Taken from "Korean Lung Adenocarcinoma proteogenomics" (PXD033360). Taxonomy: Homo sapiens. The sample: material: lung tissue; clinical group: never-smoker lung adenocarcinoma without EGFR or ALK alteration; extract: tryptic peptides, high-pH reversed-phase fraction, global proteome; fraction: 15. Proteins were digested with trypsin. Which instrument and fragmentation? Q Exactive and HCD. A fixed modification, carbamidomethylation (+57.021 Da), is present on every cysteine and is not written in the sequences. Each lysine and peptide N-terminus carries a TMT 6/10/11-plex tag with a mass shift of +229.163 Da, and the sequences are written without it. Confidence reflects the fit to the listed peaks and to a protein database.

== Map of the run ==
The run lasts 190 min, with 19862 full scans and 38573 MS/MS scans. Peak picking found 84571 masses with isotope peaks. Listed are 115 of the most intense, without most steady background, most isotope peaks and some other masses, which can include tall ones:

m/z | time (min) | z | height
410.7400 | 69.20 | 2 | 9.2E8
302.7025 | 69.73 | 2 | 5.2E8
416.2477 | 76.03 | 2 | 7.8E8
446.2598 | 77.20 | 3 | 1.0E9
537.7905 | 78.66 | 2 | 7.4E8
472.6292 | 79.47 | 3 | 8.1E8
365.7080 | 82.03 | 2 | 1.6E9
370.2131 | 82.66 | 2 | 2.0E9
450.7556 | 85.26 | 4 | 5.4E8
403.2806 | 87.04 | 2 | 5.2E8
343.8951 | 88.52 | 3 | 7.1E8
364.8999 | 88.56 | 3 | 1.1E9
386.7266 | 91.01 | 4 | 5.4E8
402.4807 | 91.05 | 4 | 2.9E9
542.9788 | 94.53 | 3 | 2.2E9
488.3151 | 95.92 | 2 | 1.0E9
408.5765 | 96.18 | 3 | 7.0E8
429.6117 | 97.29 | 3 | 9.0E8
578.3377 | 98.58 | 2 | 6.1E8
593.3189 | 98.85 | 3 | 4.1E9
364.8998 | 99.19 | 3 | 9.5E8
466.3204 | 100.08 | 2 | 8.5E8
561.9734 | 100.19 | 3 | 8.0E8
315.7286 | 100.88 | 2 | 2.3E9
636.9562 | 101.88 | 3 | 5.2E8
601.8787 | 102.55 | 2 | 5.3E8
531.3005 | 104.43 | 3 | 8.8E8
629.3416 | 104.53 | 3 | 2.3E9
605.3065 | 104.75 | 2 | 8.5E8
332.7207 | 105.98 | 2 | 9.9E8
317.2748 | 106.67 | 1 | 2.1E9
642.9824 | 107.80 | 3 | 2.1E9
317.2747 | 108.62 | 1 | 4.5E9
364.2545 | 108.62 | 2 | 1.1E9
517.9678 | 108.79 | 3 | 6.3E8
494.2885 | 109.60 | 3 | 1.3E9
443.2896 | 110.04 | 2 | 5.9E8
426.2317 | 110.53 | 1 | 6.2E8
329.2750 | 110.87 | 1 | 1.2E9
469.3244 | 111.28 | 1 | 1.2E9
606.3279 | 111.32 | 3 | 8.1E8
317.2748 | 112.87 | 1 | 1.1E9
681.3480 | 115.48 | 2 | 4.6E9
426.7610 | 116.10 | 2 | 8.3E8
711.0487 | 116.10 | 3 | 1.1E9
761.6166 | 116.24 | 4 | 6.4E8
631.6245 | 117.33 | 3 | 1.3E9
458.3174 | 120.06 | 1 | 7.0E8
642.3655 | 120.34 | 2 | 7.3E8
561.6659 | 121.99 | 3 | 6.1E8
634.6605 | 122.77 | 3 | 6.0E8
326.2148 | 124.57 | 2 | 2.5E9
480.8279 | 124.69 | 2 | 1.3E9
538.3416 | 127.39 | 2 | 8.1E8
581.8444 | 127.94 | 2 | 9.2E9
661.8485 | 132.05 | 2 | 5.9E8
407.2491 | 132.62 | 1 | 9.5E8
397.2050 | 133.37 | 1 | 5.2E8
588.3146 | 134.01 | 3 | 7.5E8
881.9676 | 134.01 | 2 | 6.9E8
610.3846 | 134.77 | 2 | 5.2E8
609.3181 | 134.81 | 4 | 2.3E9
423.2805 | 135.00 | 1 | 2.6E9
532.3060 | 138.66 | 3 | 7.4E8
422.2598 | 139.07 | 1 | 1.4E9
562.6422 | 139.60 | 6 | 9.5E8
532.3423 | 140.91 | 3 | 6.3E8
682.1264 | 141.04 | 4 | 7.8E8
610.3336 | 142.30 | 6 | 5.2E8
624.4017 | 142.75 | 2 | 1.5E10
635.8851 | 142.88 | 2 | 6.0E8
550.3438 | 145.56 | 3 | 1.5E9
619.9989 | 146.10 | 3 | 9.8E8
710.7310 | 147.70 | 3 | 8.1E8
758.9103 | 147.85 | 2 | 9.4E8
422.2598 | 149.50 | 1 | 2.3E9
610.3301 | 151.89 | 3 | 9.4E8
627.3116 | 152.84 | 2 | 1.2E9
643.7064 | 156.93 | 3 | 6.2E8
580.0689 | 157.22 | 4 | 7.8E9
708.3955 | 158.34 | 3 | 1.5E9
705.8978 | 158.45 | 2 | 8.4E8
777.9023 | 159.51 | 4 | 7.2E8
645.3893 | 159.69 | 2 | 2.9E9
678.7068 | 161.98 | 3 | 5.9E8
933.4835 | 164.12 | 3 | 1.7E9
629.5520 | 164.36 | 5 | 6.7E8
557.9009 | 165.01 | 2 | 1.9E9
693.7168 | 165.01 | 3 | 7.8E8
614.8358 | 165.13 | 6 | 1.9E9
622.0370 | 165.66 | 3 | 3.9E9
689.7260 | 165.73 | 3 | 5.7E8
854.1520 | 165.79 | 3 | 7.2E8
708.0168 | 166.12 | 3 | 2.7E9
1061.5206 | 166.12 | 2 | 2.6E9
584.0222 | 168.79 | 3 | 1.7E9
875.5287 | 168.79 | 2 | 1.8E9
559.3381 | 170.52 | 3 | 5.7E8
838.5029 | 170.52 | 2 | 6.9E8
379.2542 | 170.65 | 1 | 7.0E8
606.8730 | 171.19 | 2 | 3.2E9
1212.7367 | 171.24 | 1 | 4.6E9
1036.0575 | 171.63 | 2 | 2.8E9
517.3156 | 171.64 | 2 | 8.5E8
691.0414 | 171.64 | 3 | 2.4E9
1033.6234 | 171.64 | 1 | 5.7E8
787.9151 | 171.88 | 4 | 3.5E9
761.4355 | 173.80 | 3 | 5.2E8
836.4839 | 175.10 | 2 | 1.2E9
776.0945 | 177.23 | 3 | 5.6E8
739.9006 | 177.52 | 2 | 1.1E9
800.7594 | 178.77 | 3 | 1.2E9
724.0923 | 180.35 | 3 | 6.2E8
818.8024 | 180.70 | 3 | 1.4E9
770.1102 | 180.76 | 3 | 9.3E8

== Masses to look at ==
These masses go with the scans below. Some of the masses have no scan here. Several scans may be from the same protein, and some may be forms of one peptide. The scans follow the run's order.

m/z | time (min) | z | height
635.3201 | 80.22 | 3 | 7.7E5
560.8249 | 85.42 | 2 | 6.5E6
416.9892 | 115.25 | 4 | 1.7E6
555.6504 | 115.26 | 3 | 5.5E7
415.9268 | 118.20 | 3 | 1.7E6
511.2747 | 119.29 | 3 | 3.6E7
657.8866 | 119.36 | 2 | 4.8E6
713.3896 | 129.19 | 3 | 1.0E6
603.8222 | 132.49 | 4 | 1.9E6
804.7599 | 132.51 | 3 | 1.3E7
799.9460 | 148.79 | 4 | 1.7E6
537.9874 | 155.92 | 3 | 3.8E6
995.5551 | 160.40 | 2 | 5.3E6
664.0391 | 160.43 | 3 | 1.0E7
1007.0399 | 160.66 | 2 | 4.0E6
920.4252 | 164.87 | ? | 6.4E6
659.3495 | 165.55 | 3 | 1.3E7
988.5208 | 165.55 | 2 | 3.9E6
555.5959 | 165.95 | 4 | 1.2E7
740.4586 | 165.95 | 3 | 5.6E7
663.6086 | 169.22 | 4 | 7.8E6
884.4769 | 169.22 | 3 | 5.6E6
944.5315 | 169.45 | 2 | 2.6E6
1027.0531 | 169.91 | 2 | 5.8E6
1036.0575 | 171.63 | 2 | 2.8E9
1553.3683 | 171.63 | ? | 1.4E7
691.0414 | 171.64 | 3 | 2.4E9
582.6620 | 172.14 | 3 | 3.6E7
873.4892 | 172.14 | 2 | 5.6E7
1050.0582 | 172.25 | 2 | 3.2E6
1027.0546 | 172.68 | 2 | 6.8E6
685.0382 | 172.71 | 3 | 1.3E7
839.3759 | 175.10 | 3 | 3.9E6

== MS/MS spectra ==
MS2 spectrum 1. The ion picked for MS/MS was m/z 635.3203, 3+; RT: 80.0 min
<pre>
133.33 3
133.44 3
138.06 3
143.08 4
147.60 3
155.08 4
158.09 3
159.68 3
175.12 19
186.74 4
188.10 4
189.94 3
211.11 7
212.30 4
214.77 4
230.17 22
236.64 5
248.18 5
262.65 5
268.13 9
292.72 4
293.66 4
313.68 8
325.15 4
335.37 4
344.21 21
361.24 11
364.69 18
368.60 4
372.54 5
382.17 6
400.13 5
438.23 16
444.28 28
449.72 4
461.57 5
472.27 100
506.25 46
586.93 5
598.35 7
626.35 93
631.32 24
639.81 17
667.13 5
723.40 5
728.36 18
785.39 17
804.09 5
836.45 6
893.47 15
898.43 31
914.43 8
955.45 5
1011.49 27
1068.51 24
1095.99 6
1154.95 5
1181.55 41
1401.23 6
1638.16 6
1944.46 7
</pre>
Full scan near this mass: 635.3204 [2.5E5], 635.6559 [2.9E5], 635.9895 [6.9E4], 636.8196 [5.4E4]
Candidates, best first:
1. NQPGPP(ox)GP(ox)P(ox)GPP(ox)GSAGAR, 75%
2. something else, 25%
Peaks accounted for:
472.27 → b2
626.35 → b4
506.25 → y11 2+
1181.55 → y13
898.43 → y10
444.28 → a2
1011.49 → y11
1068.51 → y12
631.32 → y7
230.17 → cleaved tag
344.21 → b1
175.12 → y1
364.69 → y8 2+
728.36 → y8
785.39 → y9
639.81 → y14 2+
893.47 → b7
268.13 → internal GPP(ox)
211.11 → internal PP(ox)
598.35 → a4
836.45 → b6
723.40 → b5
449.72 → y10 2+
325.15 → internal GPP(ox)G
155.08 → internal PG
158.09 → y1-NH3

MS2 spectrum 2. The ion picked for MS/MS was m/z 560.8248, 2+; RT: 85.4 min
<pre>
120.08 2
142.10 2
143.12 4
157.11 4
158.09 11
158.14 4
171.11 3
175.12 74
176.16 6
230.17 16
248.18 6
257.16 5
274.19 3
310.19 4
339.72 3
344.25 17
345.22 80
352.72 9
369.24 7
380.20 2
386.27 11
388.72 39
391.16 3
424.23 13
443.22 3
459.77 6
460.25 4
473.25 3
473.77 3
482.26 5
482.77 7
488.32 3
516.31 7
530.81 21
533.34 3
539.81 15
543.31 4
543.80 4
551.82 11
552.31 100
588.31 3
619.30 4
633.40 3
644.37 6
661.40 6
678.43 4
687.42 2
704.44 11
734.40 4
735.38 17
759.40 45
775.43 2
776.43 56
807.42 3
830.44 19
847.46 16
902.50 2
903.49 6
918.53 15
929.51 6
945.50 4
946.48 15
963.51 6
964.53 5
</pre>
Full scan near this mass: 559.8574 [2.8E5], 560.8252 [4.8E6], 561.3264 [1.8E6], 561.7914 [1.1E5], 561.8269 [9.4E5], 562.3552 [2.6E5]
Candidates, best first:
1. RFQDAVR, 99%
Peaks accounted for:
552.31 → parent-NH3 2+
345.22 → y3
175.12 → y1
776.43 → b4
759.40 → b4-NH3
388.72 → b4 2+
830.44 → b5-NH3
735.38 → y6
230.17 → cleaved tag
847.46 → b5
424.23 → b5 2+
158.09 → y1-NH3
386.27 → b1
551.82 → parent-H2O 2+
516.31 → b2-NH3
644.37 → b3-NH3
661.40 → b3
929.51 → b6-NH3
257.16 → y2-NH3
143.12 → internal AV-CO
460.25 → y4
157.11 → y1-H2O
391.16 → internal FQD
588.31 → y5
171.11 → internal AV
274.19 → y2
633.40 → a3
473.77 → b6 2+
443.22 → y4-NH3
533.34 → b2
120.08 → imm. F
380.20 → b4-NH3 2+

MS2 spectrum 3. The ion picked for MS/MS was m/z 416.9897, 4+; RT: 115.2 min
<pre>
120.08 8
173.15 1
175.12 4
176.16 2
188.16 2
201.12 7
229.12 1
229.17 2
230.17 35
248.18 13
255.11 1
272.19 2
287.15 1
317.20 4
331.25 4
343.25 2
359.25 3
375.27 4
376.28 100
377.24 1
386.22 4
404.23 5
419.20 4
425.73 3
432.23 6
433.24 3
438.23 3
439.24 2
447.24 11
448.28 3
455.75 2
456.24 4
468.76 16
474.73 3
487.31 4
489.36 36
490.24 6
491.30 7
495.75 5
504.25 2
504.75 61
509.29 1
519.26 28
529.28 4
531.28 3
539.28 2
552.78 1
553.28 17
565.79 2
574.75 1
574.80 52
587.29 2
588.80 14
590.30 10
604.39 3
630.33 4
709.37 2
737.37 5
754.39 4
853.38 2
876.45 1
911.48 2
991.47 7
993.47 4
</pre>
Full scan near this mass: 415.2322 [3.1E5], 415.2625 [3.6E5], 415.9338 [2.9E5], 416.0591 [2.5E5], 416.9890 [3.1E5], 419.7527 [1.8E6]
Candidates, best first:
1. SSDAFRDPAIK, 99%
Peaks accounted for:
376.28 → y1
504.75 → b7 2+
489.36 → y2
230.17 → cleaved tag
519.26 → b3
553.28 → b8 2+
588.80 → b9 2+
447.24 → b6 2+
590.30 → b4
120.08 → imm. F
991.47 → b7-NH3
490.24 → internal DAFR
737.37 → b5
495.75 → b7-H2O 2+
404.23 → b2
317.20 → b1
419.20 → internal FRD
386.22 → b2-H2O
438.23 → b6-H2O 2+
359.25 → y1-NH3
272.19 → y3-NH3 2+
709.37 → a5
876.45 → b6-NH3

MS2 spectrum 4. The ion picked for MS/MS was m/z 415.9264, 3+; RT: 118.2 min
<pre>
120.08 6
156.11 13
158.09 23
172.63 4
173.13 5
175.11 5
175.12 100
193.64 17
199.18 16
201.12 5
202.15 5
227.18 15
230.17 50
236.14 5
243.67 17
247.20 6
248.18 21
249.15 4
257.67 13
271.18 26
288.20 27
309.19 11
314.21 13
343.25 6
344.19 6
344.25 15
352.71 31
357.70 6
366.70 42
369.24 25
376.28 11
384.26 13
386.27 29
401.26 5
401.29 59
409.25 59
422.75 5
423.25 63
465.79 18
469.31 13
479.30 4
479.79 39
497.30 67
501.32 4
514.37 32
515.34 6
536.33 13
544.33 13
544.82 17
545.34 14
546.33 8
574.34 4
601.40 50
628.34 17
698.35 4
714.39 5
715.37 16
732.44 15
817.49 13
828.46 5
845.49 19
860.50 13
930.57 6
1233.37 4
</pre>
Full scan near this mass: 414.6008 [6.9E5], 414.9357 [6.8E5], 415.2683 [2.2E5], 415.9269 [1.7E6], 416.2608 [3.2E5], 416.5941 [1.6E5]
Candidates, best first:
1. RQMSLLLR, 99%
Peaks accounted for:
175.12 → y1
497.30 → b2-NH3
423.25 → b5 2+
401.29 → y3
601.40 → y5
230.17 → cleaved tag
366.70 → b4 2+
479.79 → b6 2+
514.37 → y4
386.27 → b1
288.20 → y2
271.18 → y2-NH3
158.09 → y1-NH3
845.49 → b5
193.64 → b1 2+
628.34 → b3-NH3
199.18 → internal LL-CO
715.37 → b4-NH3
732.44 → y6
227.18 → internal LL
314.21 → internal SLL
257.67 → b2 2+
536.33 → b7 2+
817.49 → a5
860.50 → y7
384.26 → y3-NH3
357.70 → b4-H2O 2+
828.46 → b5-NH3
201.12 → internal SL
714.39 → b4-H2O
173.13 → internal SL-CO
249.15 → b2-NH3 2+

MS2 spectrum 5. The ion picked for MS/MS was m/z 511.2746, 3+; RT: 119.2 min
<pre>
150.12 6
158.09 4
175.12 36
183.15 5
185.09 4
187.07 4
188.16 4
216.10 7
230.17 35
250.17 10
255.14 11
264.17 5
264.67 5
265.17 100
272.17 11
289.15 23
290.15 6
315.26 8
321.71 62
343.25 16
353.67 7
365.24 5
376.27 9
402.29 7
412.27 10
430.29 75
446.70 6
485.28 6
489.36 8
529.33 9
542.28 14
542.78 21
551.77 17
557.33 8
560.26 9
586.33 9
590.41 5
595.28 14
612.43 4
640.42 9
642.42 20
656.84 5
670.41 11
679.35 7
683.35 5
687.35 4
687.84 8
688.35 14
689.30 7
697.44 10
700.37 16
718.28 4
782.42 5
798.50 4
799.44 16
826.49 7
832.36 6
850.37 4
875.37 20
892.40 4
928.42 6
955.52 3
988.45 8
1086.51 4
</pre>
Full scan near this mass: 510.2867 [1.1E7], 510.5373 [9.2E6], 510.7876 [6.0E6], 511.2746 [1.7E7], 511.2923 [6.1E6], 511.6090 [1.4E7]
Candidates, best first:
1. LSPLGEEMRDR, 99%
Peaks accounted for:
430.29 → b2
175.12 → y1
230.17 → cleaved tag
289.15 → y4 2+
875.37 → y7-NH3
551.77 → y9 2+
343.25 → b1
595.28 → y10 2+
697.44 → b5
412.27 → b2-H2O
640.42 → b4
560.26 → y4-NH3
988.45 → y8-NH3
315.26 → a1
689.30 → y5-NH3
679.35 → b10 2+
826.49 → b6
353.67 → y5 2+
402.29 → a2
446.70 → y7 2+
290.15 → y2
612.43 → a4
892.40 → y7
158.09 → y1-NH3
798.50 → a6
955.52 → b7

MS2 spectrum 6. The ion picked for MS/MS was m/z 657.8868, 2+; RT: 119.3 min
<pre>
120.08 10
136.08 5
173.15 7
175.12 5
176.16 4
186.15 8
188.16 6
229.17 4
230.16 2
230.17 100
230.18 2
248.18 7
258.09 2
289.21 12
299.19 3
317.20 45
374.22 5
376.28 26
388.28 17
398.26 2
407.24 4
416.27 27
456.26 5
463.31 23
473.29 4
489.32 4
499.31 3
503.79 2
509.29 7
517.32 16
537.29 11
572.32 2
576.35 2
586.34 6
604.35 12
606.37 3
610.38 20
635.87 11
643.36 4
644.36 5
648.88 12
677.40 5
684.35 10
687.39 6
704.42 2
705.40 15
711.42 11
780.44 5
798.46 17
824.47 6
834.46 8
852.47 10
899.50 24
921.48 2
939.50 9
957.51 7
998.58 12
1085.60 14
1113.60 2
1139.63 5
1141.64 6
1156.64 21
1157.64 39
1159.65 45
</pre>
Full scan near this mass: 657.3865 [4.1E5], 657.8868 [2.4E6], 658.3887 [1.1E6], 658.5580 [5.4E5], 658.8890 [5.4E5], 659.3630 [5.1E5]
Candidates, best first:
1. SVTSTFSK, 99%
Peaks accounted for:
230.17 → cleaved tag
317.20 → b1
416.27 → b2
376.28 → y1
899.50 → y6
463.31 → y2
610.38 → y3
798.46 → y5
388.28 → a2
517.32 → b3
705.40 → b5
289.21 → a1
604.35 → b4
648.88 → parent-H2O 2+
998.58 → y7
711.42 → y4
852.47 → b6
120.08 → imm. F
939.50 → b7
834.46 → b6-H2O
687.39 → b5-H2O
824.47 → a6
586.34 → b4-H2O
780.44 → y5-H2O
677.40 → a5
489.32 → a3
499.31 → b3-H2O
576.35 → a4
921.48 → b7-H2O
398.26 → b2-H2O

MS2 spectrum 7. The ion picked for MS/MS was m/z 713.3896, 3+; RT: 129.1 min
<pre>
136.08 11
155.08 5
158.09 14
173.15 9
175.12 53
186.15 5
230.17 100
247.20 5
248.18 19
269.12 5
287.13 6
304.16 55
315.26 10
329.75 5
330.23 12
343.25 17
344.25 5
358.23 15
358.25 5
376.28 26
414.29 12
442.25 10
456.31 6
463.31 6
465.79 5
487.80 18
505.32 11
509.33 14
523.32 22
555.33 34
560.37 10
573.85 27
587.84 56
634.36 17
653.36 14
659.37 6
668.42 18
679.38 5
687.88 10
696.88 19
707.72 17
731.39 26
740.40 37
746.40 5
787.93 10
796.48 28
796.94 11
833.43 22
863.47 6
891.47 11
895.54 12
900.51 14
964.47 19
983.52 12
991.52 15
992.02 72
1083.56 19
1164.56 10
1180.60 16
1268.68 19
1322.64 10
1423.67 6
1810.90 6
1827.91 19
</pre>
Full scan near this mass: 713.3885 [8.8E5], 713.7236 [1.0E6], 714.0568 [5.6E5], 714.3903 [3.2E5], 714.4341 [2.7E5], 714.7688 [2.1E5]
Candidates, best first:
1. QKTGTAEMSSILEER, 99%
Peaks accounted for:
230.17 → cleaved tag
587.84 → b7 2+
304.16 → y2
175.12 → y1
740.40 → b10 2+
731.39 → b10-H2O 2+
833.43 → y7
523.32 → b6 2+
696.88 → b9 2+
964.47 → y8
487.80 → b5 2+
707.72 → parent-NH3 3+
358.23 → b1
653.36 → b8 2+
158.09 → y1-NH3
330.23 → a1
796.94 → b11 2+
1164.56 → y10
687.88 → b9-H2O 2+
787.93 → b11-H2O 2+
287.13 → y2-NH3
1423.67 → y13
659.37 → y5
746.40 → y6
358.25 → b2 2+

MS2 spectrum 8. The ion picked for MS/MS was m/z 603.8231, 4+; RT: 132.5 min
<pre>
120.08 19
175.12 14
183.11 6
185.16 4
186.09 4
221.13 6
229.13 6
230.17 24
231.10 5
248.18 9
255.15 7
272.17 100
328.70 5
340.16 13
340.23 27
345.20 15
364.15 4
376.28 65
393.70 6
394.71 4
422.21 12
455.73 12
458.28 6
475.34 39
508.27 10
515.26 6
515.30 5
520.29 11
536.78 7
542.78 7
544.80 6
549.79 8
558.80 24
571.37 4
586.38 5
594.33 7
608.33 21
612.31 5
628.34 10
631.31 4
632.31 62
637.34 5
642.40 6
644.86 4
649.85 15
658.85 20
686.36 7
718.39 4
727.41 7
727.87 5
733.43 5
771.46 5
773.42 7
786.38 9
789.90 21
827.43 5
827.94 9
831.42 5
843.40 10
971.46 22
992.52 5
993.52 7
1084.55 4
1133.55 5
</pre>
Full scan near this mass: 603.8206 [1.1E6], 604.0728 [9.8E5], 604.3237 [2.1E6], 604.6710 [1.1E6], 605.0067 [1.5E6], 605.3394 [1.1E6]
Candidates, best first:
1. DTRGEVQTVTFDTEEVK, 99%
Peaks accounted for:
376.28 → y1
475.34 → y2
230.17 → cleaved tag
558.80 → b8 2+
789.90 → b12 2+
608.33 → b9 2+
658.85 → b10 2+
120.08 → imm. F
649.85 → b10-H2O 2+
345.20 → b1
508.27 → b7 2+
549.79 → b8-H2O 2+
831.42 → b13-H2O 2+
586.38 → y3-H2O
733.43 → y4
364.15 → internal TFD
394.71 → b5 2+

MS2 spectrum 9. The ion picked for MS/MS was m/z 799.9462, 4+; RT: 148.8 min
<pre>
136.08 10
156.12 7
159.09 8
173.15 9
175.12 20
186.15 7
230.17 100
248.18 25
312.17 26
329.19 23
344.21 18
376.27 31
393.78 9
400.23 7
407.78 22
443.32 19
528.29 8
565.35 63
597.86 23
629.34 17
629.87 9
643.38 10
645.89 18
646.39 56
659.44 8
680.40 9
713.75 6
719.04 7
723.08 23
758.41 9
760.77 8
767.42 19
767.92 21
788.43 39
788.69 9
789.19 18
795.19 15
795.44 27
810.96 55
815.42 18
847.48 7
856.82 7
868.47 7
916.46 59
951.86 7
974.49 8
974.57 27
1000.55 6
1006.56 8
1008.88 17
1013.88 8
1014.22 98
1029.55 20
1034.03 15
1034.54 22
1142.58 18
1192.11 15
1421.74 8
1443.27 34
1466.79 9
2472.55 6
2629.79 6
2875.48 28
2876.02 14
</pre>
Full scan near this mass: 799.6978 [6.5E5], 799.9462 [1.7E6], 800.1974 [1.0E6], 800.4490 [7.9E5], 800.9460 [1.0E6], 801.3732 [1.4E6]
Candidates, best first:
1. NLKVTDETTDSFKITWTQAPGR isolated at M+1, 99%
Peaks accounted for:
230.17 → cleaved tag
565.35 → b6 2+
916.46 → y8
810.96 → y12 2+
788.43 → b10 2+
795.44 → parent-NH3 4+
312.17 → y3-NH3
329.19 → y3
723.08 → b13 3+
1034.54 → y16 2+ isotope
407.78 → b3 2+
175.12 → y1
1029.55 → y9
815.42 → y7
344.21 → b1
629.34 → y6
1034.03 → y16 2+
795.19 → parent-H2O 4+
629.87 → b7 2+
680.40 → b8 2+
760.77 → b14 3+
159.09 → imm. W
528.29 → y5
868.47 → y13 2+
400.23 → y4

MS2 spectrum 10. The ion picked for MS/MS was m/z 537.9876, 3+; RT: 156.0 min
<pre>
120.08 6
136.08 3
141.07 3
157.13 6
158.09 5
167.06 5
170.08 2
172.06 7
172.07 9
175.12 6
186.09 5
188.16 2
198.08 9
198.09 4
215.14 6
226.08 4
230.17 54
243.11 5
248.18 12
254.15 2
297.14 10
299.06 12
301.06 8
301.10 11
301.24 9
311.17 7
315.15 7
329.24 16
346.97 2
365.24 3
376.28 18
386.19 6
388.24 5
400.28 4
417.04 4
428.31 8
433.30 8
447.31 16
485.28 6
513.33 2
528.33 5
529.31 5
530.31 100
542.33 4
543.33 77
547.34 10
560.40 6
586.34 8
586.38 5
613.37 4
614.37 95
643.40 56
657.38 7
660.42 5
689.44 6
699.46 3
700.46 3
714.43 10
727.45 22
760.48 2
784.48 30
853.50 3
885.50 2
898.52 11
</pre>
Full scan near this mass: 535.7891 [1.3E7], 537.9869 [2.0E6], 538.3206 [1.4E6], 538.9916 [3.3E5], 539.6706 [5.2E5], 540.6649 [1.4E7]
Candidates, best first:
1. VVDALGNAID(-h2o)GK, 90%
Peaks accounted for:
530.31 → y3
614.37 → b4
543.33 → b3
643.40 → y4
230.17 → cleaved tag
784.48 → b6
727.45 → b5
376.28 → y1
329.24 → b1
898.52 → b7
714.43 → y5
172.07 → internal GN
301.24 → a1
433.30 → y2
428.31 → b2
158.09 → internal NA-CO
586.38 → a4
186.09 → internal NA
243.11 → internal GNA
699.46 → a5
885.50 → y7

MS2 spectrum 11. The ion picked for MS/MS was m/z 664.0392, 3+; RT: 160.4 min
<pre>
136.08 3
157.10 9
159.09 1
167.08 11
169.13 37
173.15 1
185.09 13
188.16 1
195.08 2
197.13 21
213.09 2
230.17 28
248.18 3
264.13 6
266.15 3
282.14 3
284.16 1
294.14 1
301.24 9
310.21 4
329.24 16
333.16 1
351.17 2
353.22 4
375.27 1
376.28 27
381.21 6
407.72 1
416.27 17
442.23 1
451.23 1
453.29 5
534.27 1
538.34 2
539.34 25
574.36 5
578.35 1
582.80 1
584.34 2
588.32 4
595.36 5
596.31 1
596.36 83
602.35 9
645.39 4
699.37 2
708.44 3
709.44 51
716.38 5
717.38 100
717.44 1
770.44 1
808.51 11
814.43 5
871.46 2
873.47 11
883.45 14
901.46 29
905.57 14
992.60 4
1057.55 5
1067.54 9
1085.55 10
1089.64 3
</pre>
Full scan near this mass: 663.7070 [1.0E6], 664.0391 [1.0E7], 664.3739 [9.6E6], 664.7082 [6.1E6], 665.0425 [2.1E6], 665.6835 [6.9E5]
Candidates, best first:
1. VSWDPSPSPVLGYK, 99%
Peaks accounted for:
717.38 → b4
596.36 → y3
709.44 → y4
169.13 → internal PV-CO
901.46 → b6
230.17 → cleaved tag
376.28 → y1
539.34 → y2
197.13 → internal PV
416.27 → b2
329.24 → b1
883.45 → b6-H2O
905.57 → y6
185.09 → internal PS
167.08 → internal PS-H2O
808.51 → y5
873.47 → a6
1085.55 → b8
602.35 → b3
157.10 → internal PS-CO
301.24 → a1
1067.54 → b8-H2O
381.21 → internal PSPV
264.13 → internal PSP-H2O
574.36 → a3
814.43 → b5
1057.55 → a8
453.29 → y6 2+
992.60 → y7
310.21 → internal PVL
136.08 → imm. Y
282.14 → internal PSP
266.15 → internal SPV-H2O
1089.64 → y8
584.34 → b3-H2O
213.09 → internal DP
699.37 → b4-H2O
578.35 → y3-H2O
159.09 → imm. W
284.16 → internal SPV

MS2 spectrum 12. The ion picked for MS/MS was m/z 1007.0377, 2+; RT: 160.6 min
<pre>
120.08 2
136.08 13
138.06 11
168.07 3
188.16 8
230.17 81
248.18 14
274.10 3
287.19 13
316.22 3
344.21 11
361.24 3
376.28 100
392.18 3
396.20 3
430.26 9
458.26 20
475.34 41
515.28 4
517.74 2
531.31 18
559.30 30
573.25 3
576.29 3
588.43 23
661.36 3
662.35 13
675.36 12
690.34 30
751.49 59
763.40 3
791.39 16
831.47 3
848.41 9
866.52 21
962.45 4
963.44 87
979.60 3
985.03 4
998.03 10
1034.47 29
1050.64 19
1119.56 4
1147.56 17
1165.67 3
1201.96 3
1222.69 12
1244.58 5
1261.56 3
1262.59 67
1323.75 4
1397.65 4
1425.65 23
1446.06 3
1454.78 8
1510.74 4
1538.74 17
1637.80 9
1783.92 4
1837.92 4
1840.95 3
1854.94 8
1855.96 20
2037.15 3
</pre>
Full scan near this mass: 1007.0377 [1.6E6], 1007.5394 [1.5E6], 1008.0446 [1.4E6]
Candidates, best first:
1. GGNTMTGDAIDYLVK, 99%
Peaks accounted for:
376.28 → y1
963.44 → b8
230.17 → cleaved tag
1262.59 → b11
751.49 → y4
475.34 → y2
690.34 → b5
559.30 → b4
1034.47 → b9
588.43 → y3
1425.65 → b12
866.52 → y5
458.26 → b3
1050.64 → y7
531.31 → a4
1147.56 → b10
1538.74 → b13
791.39 → b6
287.19 → b1
662.35 → a5
136.08 → imm. Y
1222.69 → y9
344.21 → b2
998.03 → parent-H2O 2+
848.41 → b7
430.26 → a3
1637.80 → b14
1454.78 → y11
1244.58 → b11-H2O
1119.56 → a10
1323.75 → y10
1397.65 → a12
1510.74 → a13
979.60 → y6
763.40 → a6
392.18 → internal IDY
316.22 → a2
1165.67 → y8
274.10 → internal TGD

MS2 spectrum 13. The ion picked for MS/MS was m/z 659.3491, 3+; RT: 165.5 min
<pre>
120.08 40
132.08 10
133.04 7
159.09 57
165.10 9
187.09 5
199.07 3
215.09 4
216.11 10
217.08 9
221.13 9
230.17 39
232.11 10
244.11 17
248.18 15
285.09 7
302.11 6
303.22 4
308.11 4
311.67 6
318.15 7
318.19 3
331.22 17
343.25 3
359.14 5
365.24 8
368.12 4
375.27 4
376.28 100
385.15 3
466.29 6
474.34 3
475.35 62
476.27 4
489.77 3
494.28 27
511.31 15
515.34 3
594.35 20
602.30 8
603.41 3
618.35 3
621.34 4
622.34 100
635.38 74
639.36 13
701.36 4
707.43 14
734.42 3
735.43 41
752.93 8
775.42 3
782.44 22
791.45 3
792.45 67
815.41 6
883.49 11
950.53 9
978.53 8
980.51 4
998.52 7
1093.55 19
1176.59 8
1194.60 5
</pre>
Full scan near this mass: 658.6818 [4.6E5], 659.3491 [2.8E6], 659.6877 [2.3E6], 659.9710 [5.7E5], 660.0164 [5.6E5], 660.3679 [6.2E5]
Candidates, best first:
1. TYQIGWDTFCVK, 99%
Peaks accounted for:
376.28 → y1
622.34 → b3
635.38 → y3
792.45 → b5
475.35 → y2
159.09 → imm. W
735.43 → b4
120.08 → imm. F
230.17 → cleaved tag
494.28 → b2
782.44 → y4
594.35 → a3
1093.55 → b7
244.11 → internal GW
331.22 → b1
707.43 → a4
883.49 → y5
216.11 → internal GW-CO
217.08 → internal DT
950.53 → a6
978.53 → b6
1176.59 → b8-H2O
133.04 → imm. C(cam)
998.52 → y6
466.29 → a2
302.11 → internal WD
1194.60 → b8
359.14 → internal GWD
303.22 → a1
476.27 → b2-H2O
308.11 → internal FC
980.51 → y6-H2O
775.42 → b5-NH3
618.35 → y3-NH3
318.19 → y3 2+
199.07 → internal DT-H2O

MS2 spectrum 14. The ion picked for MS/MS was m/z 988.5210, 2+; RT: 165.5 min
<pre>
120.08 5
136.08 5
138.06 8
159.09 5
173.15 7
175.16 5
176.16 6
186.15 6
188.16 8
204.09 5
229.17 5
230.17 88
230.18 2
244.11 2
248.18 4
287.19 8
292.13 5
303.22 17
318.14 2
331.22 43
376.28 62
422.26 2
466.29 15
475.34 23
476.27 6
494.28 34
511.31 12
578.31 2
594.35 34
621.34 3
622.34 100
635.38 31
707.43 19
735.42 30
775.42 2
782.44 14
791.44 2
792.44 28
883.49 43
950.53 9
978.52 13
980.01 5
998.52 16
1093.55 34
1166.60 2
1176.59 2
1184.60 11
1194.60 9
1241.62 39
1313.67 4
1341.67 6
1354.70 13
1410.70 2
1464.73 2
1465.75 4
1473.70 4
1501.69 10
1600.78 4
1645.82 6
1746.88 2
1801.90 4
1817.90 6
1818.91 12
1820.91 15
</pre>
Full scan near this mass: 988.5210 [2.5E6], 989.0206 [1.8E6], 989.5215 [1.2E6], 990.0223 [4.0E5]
Same neutral mass as scan 13, in a different charge state and at about the same time. Shared peaks include that scan's b7, b8, y1, y2, y3, y4, y5 and y6.
Candidates, best first:
1. TYQIGWDTFCVK, 99%
Peaks accounted for:
622.34 → b3
230.17 → cleaved tag
376.28 → y1
883.49 → y5
331.22 → b1
1241.62 → y8
594.35 → a3
494.28 → b2
1093.55 → b7
635.38 → y3
735.42 → b4
792.44 → b5
475.34 → y2
707.43 → a4
303.22 → a1
998.52 → y6
466.29 → a2
782.44 → y4
1354.70 → y9
978.52 → b6
1184.60 → y7
1501.69 → b10
950.53 → a6
1194.60 → b8
476.27 → b2-H2O
1341.67 → b9
1645.82 → y11
980.01 → parent-NH3 2+
159.09 → imm. W
292.13 → internal YQ
120.08 → imm. F
136.08 → imm. Y
1473.70 → a10
1313.67 → a9
1600.78 → b11
1166.60 → a8
244.11 → internal GW
1176.59 → b8-H2O
775.42 → b5-NH3

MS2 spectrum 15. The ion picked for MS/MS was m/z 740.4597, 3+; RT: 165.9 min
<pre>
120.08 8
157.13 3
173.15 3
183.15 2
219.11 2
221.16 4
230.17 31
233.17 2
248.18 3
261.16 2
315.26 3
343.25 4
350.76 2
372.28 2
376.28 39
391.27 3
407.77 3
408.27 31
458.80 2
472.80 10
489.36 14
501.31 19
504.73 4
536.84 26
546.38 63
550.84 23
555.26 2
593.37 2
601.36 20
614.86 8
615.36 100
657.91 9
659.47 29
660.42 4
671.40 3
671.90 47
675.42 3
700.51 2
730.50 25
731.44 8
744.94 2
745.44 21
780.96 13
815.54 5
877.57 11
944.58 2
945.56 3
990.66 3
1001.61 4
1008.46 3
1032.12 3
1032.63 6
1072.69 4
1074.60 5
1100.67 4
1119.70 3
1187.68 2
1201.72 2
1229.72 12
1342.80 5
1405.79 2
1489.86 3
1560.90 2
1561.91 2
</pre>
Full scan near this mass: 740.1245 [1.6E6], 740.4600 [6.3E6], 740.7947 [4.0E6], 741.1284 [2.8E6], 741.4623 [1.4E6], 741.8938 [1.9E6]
Candidates, best first:
1. LKDEGVELFAIGIK, 99%
Peaks accounted for:
615.36 → b7 2+
546.38 → y3
671.90 → b8 2+
376.28 → y1
230.17 → cleaved tag
408.27 → b3 2+
659.47 → y4
730.50 → y5
550.84 → b6 2+
745.44 → b9 2+
501.31 → b5 2+
489.36 → y2
780.96 → b10 2+
1229.72 → b7
877.57 → y6
472.80 → b4 2+
120.08 → imm. F
1342.80 → b8
815.54 → b3
1100.67 → b6
343.25 → b1
1001.61 → b5
990.66 → y7
315.26 → a1
1119.70 → y8
1489.86 → b9
1561.91 → b10 isotope
350.76 → b2 2+
944.58 → b4
1560.90 → b10
1201.72 → a7
233.17 → internal LF-CO
700.51 → b2
219.11 → internal FA
261.16 → internal LF

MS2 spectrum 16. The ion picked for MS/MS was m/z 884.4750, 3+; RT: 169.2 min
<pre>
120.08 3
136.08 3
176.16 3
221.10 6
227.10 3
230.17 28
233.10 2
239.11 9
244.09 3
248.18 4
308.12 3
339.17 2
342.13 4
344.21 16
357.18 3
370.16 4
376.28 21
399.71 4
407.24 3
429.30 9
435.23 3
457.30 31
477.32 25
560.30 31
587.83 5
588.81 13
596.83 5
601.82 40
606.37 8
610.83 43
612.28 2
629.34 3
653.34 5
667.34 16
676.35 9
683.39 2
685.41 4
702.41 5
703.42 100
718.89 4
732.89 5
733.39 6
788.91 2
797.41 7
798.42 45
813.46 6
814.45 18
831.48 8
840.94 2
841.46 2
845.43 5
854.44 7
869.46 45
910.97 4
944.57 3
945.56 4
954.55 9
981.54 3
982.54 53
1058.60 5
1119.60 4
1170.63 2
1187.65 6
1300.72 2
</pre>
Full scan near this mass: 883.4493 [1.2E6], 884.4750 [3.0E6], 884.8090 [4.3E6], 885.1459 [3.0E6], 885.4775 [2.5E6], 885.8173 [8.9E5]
Candidates, best first:
1. NLPEDAIHTMIENLQPETK, 99%
Peaks accounted for:
703.42 → y4
982.54 → b7
869.46 → b6
798.42 → b5
610.83 → b9 2+
601.82 → b9-H2O 2+
457.30 → b2
560.30 → b8 2+
230.17 → cleaved tag
477.32 → y2
376.28 → y1
814.45 → y5-NH3
344.21 → b1
667.34 → b10-H2O 2+
676.35 → b10 2+
429.30 → a2
239.11 → internal HT
954.55 → a7
831.48 → y5
606.37 → y3
797.41 → b12 2+
854.44 → b13 2+
1187.65 → y8
221.10 → internal HT-H2O
813.46 → y5-H2O
733.39 → b11 2+ isotope
845.43 → b13-H2O 2+
732.89 → b11 2+
1058.60 → y7
1119.60 → b8
685.41 → y4-H2O
342.13 → internal PED
910.97 → b14 2+
370.16 → internal HTM
945.56 → y6 isotope
407.24 → y5-H2O 2+
944.57 → y6
244.09 → internal EN
227.10 → internal PE
357.18 → internal IEN
339.17 → internal IEN-H2O
841.46 → a6
1300.72 → y9
683.39 → b4
233.10 → internal TM
1170.63 → y8-NH3

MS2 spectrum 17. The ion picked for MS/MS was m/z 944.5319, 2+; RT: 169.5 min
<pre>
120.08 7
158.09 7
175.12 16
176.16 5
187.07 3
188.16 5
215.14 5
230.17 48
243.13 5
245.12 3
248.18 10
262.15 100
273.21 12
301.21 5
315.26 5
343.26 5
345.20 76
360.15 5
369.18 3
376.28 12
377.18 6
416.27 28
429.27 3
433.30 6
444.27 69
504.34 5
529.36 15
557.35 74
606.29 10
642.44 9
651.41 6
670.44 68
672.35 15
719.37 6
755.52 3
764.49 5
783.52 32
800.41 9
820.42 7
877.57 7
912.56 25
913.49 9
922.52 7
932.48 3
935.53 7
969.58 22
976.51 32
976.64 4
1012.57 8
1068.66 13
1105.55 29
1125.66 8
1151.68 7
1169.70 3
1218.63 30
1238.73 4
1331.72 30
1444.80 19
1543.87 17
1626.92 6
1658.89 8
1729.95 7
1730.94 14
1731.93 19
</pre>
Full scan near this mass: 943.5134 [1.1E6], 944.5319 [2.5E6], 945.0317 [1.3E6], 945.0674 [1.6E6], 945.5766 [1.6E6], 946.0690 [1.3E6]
Candidates, best first:
1. DVLLLEGVTLTQDSR, 99%
Peaks accounted for:
262.15 → y2
345.20 → b1
557.35 → b3
444.27 → b2
670.44 → b4
230.17 → cleaved tag
976.51 → y9
783.52 → b5
1218.63 → y11
1331.72 → y12
1105.55 → y10
416.27 → a2
912.56 → b6
969.58 → b7
1444.80 → y13
1543.87 → y14
175.12 → y1
529.36 → a3
1068.66 → b8
606.29 → y5
642.44 → a4
1151.68 → b9-H2O
935.53 → parent-H2O 2+
820.42 → y7
158.09 → y1-NH3
1626.92 → b13
719.37 → y6
377.18 → y3
360.15 → y3-NH3
243.13 → internal LE
215.14 → internal TL
755.52 → a5
187.07 → internal EG
245.12 → y2-NH3
1169.70 → b9

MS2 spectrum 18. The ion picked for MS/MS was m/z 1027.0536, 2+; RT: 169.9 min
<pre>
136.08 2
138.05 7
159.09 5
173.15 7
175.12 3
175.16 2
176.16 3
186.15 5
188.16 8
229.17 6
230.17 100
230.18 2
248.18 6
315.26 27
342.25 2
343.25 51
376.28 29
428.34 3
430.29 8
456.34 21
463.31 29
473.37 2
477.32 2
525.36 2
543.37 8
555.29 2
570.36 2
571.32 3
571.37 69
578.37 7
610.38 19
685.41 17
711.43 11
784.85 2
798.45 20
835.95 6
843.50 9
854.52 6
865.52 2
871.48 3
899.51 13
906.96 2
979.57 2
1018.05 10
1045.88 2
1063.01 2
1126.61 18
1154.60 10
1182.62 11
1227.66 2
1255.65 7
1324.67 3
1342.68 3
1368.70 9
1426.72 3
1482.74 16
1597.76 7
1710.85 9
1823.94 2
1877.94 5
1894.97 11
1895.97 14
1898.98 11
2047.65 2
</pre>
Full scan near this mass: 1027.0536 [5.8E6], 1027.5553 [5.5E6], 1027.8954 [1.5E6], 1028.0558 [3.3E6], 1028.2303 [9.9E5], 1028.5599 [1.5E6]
Relative to scan 6, this peptide measures about 738.33 Da heavier. Recurring here: scan 6's y1, y2, y3, y4, y5 and y6. Moved by the same mass: scan 6's b2 to 1154.60 (b8 here), b3 to 1255.65 (b9 here), b4 to 1342.68 (b10 here).
Candidates, best first:
1. LLDNWD(-h2o)SVTSTFSK, 55%
2. LLDNWDS(-h2o)VTSTFSK, 30%
Fragments explained for the leading candidate:
230.17 → cleaved tag
571.37 → b3
343.25 → b1
376.28 → y1
463.31 → y2
315.26 → a1
456.34 → b2
798.45 → y5
610.38 → y3
1126.61 → a8
685.41 → b4
1482.74 → y11
899.51 → y6
1182.62 → y9
711.43 → y4
1018.05 → parent-H2O 2+
1154.60 → b8
1710.85 → y13
1368.70 → y10
843.50 → a5
543.37 → a3
1255.65 → b9
1597.76 → y12
159.09 → imm. W
1324.67 → b10-H2O
871.48 → b5
1342.68 → b10
428.34 → a2
1227.66 → a9

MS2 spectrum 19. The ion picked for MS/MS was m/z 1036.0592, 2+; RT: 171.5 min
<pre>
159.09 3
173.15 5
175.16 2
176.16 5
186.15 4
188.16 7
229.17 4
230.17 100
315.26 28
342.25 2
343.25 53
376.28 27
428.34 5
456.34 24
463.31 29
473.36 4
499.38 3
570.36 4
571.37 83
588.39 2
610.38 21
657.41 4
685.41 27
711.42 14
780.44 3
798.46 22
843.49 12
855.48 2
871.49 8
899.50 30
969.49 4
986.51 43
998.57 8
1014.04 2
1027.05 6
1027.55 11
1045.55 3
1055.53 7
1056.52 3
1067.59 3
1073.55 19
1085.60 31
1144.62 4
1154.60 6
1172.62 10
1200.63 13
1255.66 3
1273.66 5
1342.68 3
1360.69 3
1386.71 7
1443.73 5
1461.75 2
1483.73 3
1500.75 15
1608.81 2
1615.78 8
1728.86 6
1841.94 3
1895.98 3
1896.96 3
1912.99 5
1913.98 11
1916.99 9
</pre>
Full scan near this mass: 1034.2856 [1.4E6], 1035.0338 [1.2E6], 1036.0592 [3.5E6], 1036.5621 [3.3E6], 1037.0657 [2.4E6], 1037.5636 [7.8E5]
Against scan 6, this peptide measures about 756.34 Da heavier. Recurring here: scan 6's y1, y2, y3, y4, y5, y6 and y7. Shifted by that mass: scan 6's b1 to 1073.55 (b7 here), b2 to 1172.62 (b8 here), b3 to 1273.66 (b9 here), b4 to 1360.69 (b10 here), b5 to 1461.75 (b11 here).
Candidates, best first:
1. LLDNWDSVTSTFSK, 99%
Peaks accounted for:
230.17 → cleaved tag
571.37 → b3
343.25 → b1
986.51 → b6
1085.60 → y8
899.50 → y6
463.31 → y2
315.26 → a1
685.41 → b4
376.28 → y1
456.34 → b2
798.46 → y5
610.38 → y3
1073.55 → b7
1500.75 → y11
711.42 → y4
1200.63 → y9
843.49 → a5
1027.55 → parent-NH3 2+
1172.62 → b8
998.57 → y7
871.49 → b5
1615.78 → y12
1055.53 → b7-H2O
1386.71 → y10
1154.60 → b8-H2O
1027.05 → parent-H2O 2+
1728.86 → y13
1273.66 → b9
428.34 → a2
1443.73 → b11-H2O
1144.62 → a8
969.49 → b6-NH3
657.41 → a4
1342.68 → b10-H2O
1483.73 → y11-NH3
1067.59 → y8-H2O
1255.66 → b9-H2O
1045.55 → a7
1360.69 → b10
159.09 → imm. W
780.44 → y5-H2O
1056.52 → b7-NH3
1461.75 → b11
1608.81 → b12

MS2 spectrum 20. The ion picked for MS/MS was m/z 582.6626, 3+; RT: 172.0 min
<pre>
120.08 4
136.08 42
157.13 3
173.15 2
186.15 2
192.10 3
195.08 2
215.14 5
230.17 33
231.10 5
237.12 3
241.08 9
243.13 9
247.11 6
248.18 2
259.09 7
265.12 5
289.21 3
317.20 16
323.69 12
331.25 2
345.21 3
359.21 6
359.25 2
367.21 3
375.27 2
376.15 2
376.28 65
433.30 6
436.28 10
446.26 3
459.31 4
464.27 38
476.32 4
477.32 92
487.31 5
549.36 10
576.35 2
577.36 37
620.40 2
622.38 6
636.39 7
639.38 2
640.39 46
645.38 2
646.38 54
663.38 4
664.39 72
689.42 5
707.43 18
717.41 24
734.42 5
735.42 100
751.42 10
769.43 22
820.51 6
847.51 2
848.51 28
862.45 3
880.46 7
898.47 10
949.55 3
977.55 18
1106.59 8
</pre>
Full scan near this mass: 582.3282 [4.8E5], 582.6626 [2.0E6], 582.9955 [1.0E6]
Candidates, best first:
1. SFLSALEEYTK, 99%
Peaks accounted for:
735.42 → b5
477.32 → y2
664.39 → b4
376.28 → y1
646.38 → b4-H2O
640.39 → y3
136.08 → imm. Y
464.27 → b2
577.36 → b3
230.17 → cleaved tag
848.51 → b6
717.41 → b5-H2O
769.43 → y4
707.43 → a5
977.55 → b7
317.20 → b1
898.47 → y5
549.36 → a3
436.28 → a2
751.42 → y4-H2O
243.13 → internal LE
241.08 → internal EE-H2O
1106.59 → b8
636.39 → a4
259.09 → internal EE
880.46 → y5-H2O
247.11 → internal YT-H2O
622.38 → y3-H2O
820.51 → a6
265.12 → internal YT
215.14 → internal LE-CO
231.10 → internal EE-CO
120.08 → imm. F
459.31 → y2-H2O
237.12 → internal YT-CO
949.55 → a7
289.21 → a1
446.26 → b2-H2O
359.25 → y1-NH3

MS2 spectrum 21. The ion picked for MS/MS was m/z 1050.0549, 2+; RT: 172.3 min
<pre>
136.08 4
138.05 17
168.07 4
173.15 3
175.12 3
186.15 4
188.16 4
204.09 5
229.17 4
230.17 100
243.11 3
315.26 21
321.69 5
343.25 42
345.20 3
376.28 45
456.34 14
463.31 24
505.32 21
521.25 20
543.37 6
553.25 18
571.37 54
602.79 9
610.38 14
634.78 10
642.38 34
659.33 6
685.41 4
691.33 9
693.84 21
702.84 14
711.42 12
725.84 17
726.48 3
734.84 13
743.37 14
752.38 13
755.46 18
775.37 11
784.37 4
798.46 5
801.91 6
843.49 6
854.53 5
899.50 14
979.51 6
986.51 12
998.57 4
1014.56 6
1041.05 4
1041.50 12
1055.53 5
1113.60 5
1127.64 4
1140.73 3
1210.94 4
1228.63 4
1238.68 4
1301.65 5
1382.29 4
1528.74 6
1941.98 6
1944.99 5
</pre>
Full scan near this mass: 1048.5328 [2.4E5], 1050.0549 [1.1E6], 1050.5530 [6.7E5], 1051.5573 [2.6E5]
Against scan 19, this peptide measures about 27.99 Da heavier. Shared peaks include scan 19's b6, y1, y2, y3, y4, y5, y6 and y7. Shifted by that mass: scan 19's b9 to 1301.65, y8 to 1113.60, y9 to 1228.63, y11 to 1528.74.
Candidates, best first:
1. LLDNWDS(fo)VTSTFSK, 90%
Peaks accounted for:
230.17 → cleaved tag
571.37 → b3
376.28 → y1
343.25 → b1
463.31 → y2
315.26 → a1
899.50 → y6
610.38 → y3
456.34 → b2
711.42 → y4
986.51 → b6
1528.74 → y11
543.37 → a3
798.46 → y5
1113.60 → y8
1301.65 → b9
998.57 → y7
685.41 → b4
1041.05 → parent-H2O 2+
1228.63 → y9

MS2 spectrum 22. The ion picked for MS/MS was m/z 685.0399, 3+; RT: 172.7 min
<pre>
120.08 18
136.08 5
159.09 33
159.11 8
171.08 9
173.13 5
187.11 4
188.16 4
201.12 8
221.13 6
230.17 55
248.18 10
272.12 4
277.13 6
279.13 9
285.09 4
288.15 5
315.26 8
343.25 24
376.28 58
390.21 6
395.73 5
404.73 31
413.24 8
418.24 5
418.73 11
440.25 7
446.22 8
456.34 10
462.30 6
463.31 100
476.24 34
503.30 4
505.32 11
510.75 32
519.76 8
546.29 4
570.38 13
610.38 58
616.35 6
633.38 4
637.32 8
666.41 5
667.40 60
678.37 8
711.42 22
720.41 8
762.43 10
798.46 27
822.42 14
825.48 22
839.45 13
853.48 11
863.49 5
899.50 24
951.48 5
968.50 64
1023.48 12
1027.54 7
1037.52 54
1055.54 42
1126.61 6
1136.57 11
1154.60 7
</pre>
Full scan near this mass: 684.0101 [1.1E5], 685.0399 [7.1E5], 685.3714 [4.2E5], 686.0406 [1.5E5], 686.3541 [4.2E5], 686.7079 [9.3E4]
Against scan 19, the neutral mass is about 18.01 Da lighter. Recurring here: scan 19's b1, b2, y1, y2, y3, y4, y5 and y6. Moved by the same mass: scan 19's b4 to 667.40, b5 to 853.48, b6 to 968.50, b7 to 1055.54, b8 to 1154.60.
Candidates, best first:
1. LLD(-h2o)NWDSVTSTFSK, 85%
2. something else, 15%
Peaks accounted for:
463.31 → y2
968.50 → b6
667.40 → b4
610.38 → y3
376.28 → y1
230.17 → cleaved tag
1037.52 → b7-H2O
1055.54 → b7
159.09 → imm. W
798.46 → y5
899.50 → y6
343.25 → b1
711.42 → y4
825.48 → a5
120.08 → imm. F
853.48 → b5
456.34 → b2
159.11 → internal SV-CO
201.12 → internal VT
315.26 → a1
1027.54 → a7
1154.60 → b8
1126.61 → a8
288.15 → internal SVT
173.13 → internal VT-CO
951.48 → b6-NH3
187.11 → internal SV

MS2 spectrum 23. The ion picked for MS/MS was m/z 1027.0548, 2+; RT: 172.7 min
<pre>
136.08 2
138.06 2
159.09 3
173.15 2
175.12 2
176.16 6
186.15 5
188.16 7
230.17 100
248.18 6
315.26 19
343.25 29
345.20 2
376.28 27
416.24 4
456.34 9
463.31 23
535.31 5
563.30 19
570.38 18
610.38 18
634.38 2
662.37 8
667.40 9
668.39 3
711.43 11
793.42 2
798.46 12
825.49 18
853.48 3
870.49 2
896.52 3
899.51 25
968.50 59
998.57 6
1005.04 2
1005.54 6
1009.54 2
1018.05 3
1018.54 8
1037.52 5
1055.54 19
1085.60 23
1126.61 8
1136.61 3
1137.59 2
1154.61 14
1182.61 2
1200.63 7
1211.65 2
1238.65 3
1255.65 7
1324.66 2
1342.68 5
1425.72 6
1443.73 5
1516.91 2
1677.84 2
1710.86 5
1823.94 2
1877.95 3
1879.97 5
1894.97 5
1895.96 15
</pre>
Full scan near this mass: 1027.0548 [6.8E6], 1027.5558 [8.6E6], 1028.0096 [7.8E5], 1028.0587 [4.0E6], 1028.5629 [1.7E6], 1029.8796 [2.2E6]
The same neutral mass as scan 22, in a different charge state and at about the same time. Shared peaks include that scan's b7, b8, y1, y2, y3, y4, y5 and y6.
Candidates, best first:
1. LLD(-h2o)NWDSVTSTFSK, 85%
2. something else, 15%
Peaks accounted for:
230.17 → cleaved tag
968.50 → b6
343.25 → b1
376.28 → y1
899.51 → y6
1085.60 → y8
463.31 → y2
1055.54 → b7
315.26 → a1
610.38 → y3
825.49 → a5
1154.61 → b8
798.46 → y5
711.43 → y4
667.40 → b4
456.34 → b2
1018.54 → parent-NH3 2+
1126.61 → a8
1255.65 → b9
1200.63 → y9
998.57 → y7
1425.72 → b11-H2O
1037.52 → b7-H2O
1342.68 → b10
1710.86 → y13
1443.73 → b11
1136.61 → b8-H2O
853.48 → b5
159.09 → imm. W
1018.05 → parent-H2O 2+
1137.59 → b8-NH3
1324.66 → b10-H2O
1182.61 → y9-H2O
1677.84 → b13

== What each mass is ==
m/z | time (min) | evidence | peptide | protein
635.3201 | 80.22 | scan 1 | NQPGPP(ox)GP(ox)P(ox)GPP(ox)GSAGAR (uncertain) | COL12A1, if the peptide is right
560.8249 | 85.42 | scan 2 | RFQDAVR | PFKP
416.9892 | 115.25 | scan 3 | SSDAFRDPAIK | COL12A1
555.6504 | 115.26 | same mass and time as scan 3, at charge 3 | SSDAFRDPAIK | COL12A1
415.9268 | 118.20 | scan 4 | RQMSLLLR | ATP5F1A
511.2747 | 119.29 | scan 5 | LSPLGEEMRDR | APOA1
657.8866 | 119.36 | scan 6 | SVTSTFSK | APOA1
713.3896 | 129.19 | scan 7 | QKTGTAEMSSILEER | ATP5F1A
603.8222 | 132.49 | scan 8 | DTRGEVQTVTFDTEEVK | COL12A1
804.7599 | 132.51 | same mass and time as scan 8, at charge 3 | DTRGEVQTVTFDTEEVK | COL12A1
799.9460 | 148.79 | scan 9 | NLKVTDETTDSFKITWTQAPGR isolated at M+1 | COL12A1
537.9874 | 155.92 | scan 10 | VVDALGNAID(-h2o)GK | ATP5F1A
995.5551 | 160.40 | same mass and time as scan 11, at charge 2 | VSWDPSPSPVLGYK | COL12A1
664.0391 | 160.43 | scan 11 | VSWDPSPSPVLGYK | COL12A1
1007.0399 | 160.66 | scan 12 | GGNTMTGDAIDYLVK | COL12A1
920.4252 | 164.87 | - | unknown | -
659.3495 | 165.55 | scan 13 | TYQIGWDTFCVK | COL12A1
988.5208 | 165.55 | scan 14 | TYQIGWDTFCVK | COL12A1
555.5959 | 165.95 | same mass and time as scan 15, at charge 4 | LKDEGVELFAIGIK | COL12A1
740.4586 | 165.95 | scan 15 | LKDEGVELFAIGIK | COL12A1
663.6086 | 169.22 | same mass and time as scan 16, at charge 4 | NLPEDAIHTMIENLQPETK | COL12A1
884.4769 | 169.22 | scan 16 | NLPEDAIHTMIENLQPETK | COL12A1
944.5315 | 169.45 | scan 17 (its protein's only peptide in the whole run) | DVLLLEGVTLTQDSR | P3H3 (rests on one peptide)
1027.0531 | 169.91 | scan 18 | LLDNWD(-h2o)SVTSTFSK (site uncertain) | APOA1
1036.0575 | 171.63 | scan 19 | LLDNWDSVTSTFSK | APOA1
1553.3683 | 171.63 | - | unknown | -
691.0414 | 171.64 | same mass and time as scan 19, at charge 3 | LLDNWDSVTSTFSK | APOA1
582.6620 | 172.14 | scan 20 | SFLSALEEYTK | APOA1
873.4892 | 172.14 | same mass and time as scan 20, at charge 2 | SFLSALEEYTK | APOA1
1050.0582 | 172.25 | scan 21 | LLDNWDS(fo)VTSTFSK | APOA1
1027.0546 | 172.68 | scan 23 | LLD(-h2o)NWDSVTSTFSK | APOA1
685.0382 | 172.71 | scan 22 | LLD(-h2o)NWDSVTSTFSK | APOA1
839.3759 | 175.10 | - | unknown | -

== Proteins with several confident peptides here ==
- Scans 3, 8, 9, 11, 12, 13, 14, 15 and 16: 8 peptides of Collagen alpha-1(XII) chain (COL12A1, Q99715). These scans cover residues 214-228, 553-563, 728-749, 952-970, 1323-1336, 2134-2147, 2212-2223 and 2625-2641 of its 3063 residues. Scan 1 may belong here too.
- Scans 4, 7 and 10: 3 peptides of ATP synthase F(1) complex subunit alpha, mitochondrial (ATP5F1A, P25705). These scans cover residues 44-58, 150-161 and 322-329 of its 553 residues.
- Scans 5, 6, 18, 19, 20, 21, 22 and 23: 4 peptides of Apolipoprotein A-I (APOA1, P02647). These scans cover residues 70-83, 165-175 and 252-262 of its 267 residues.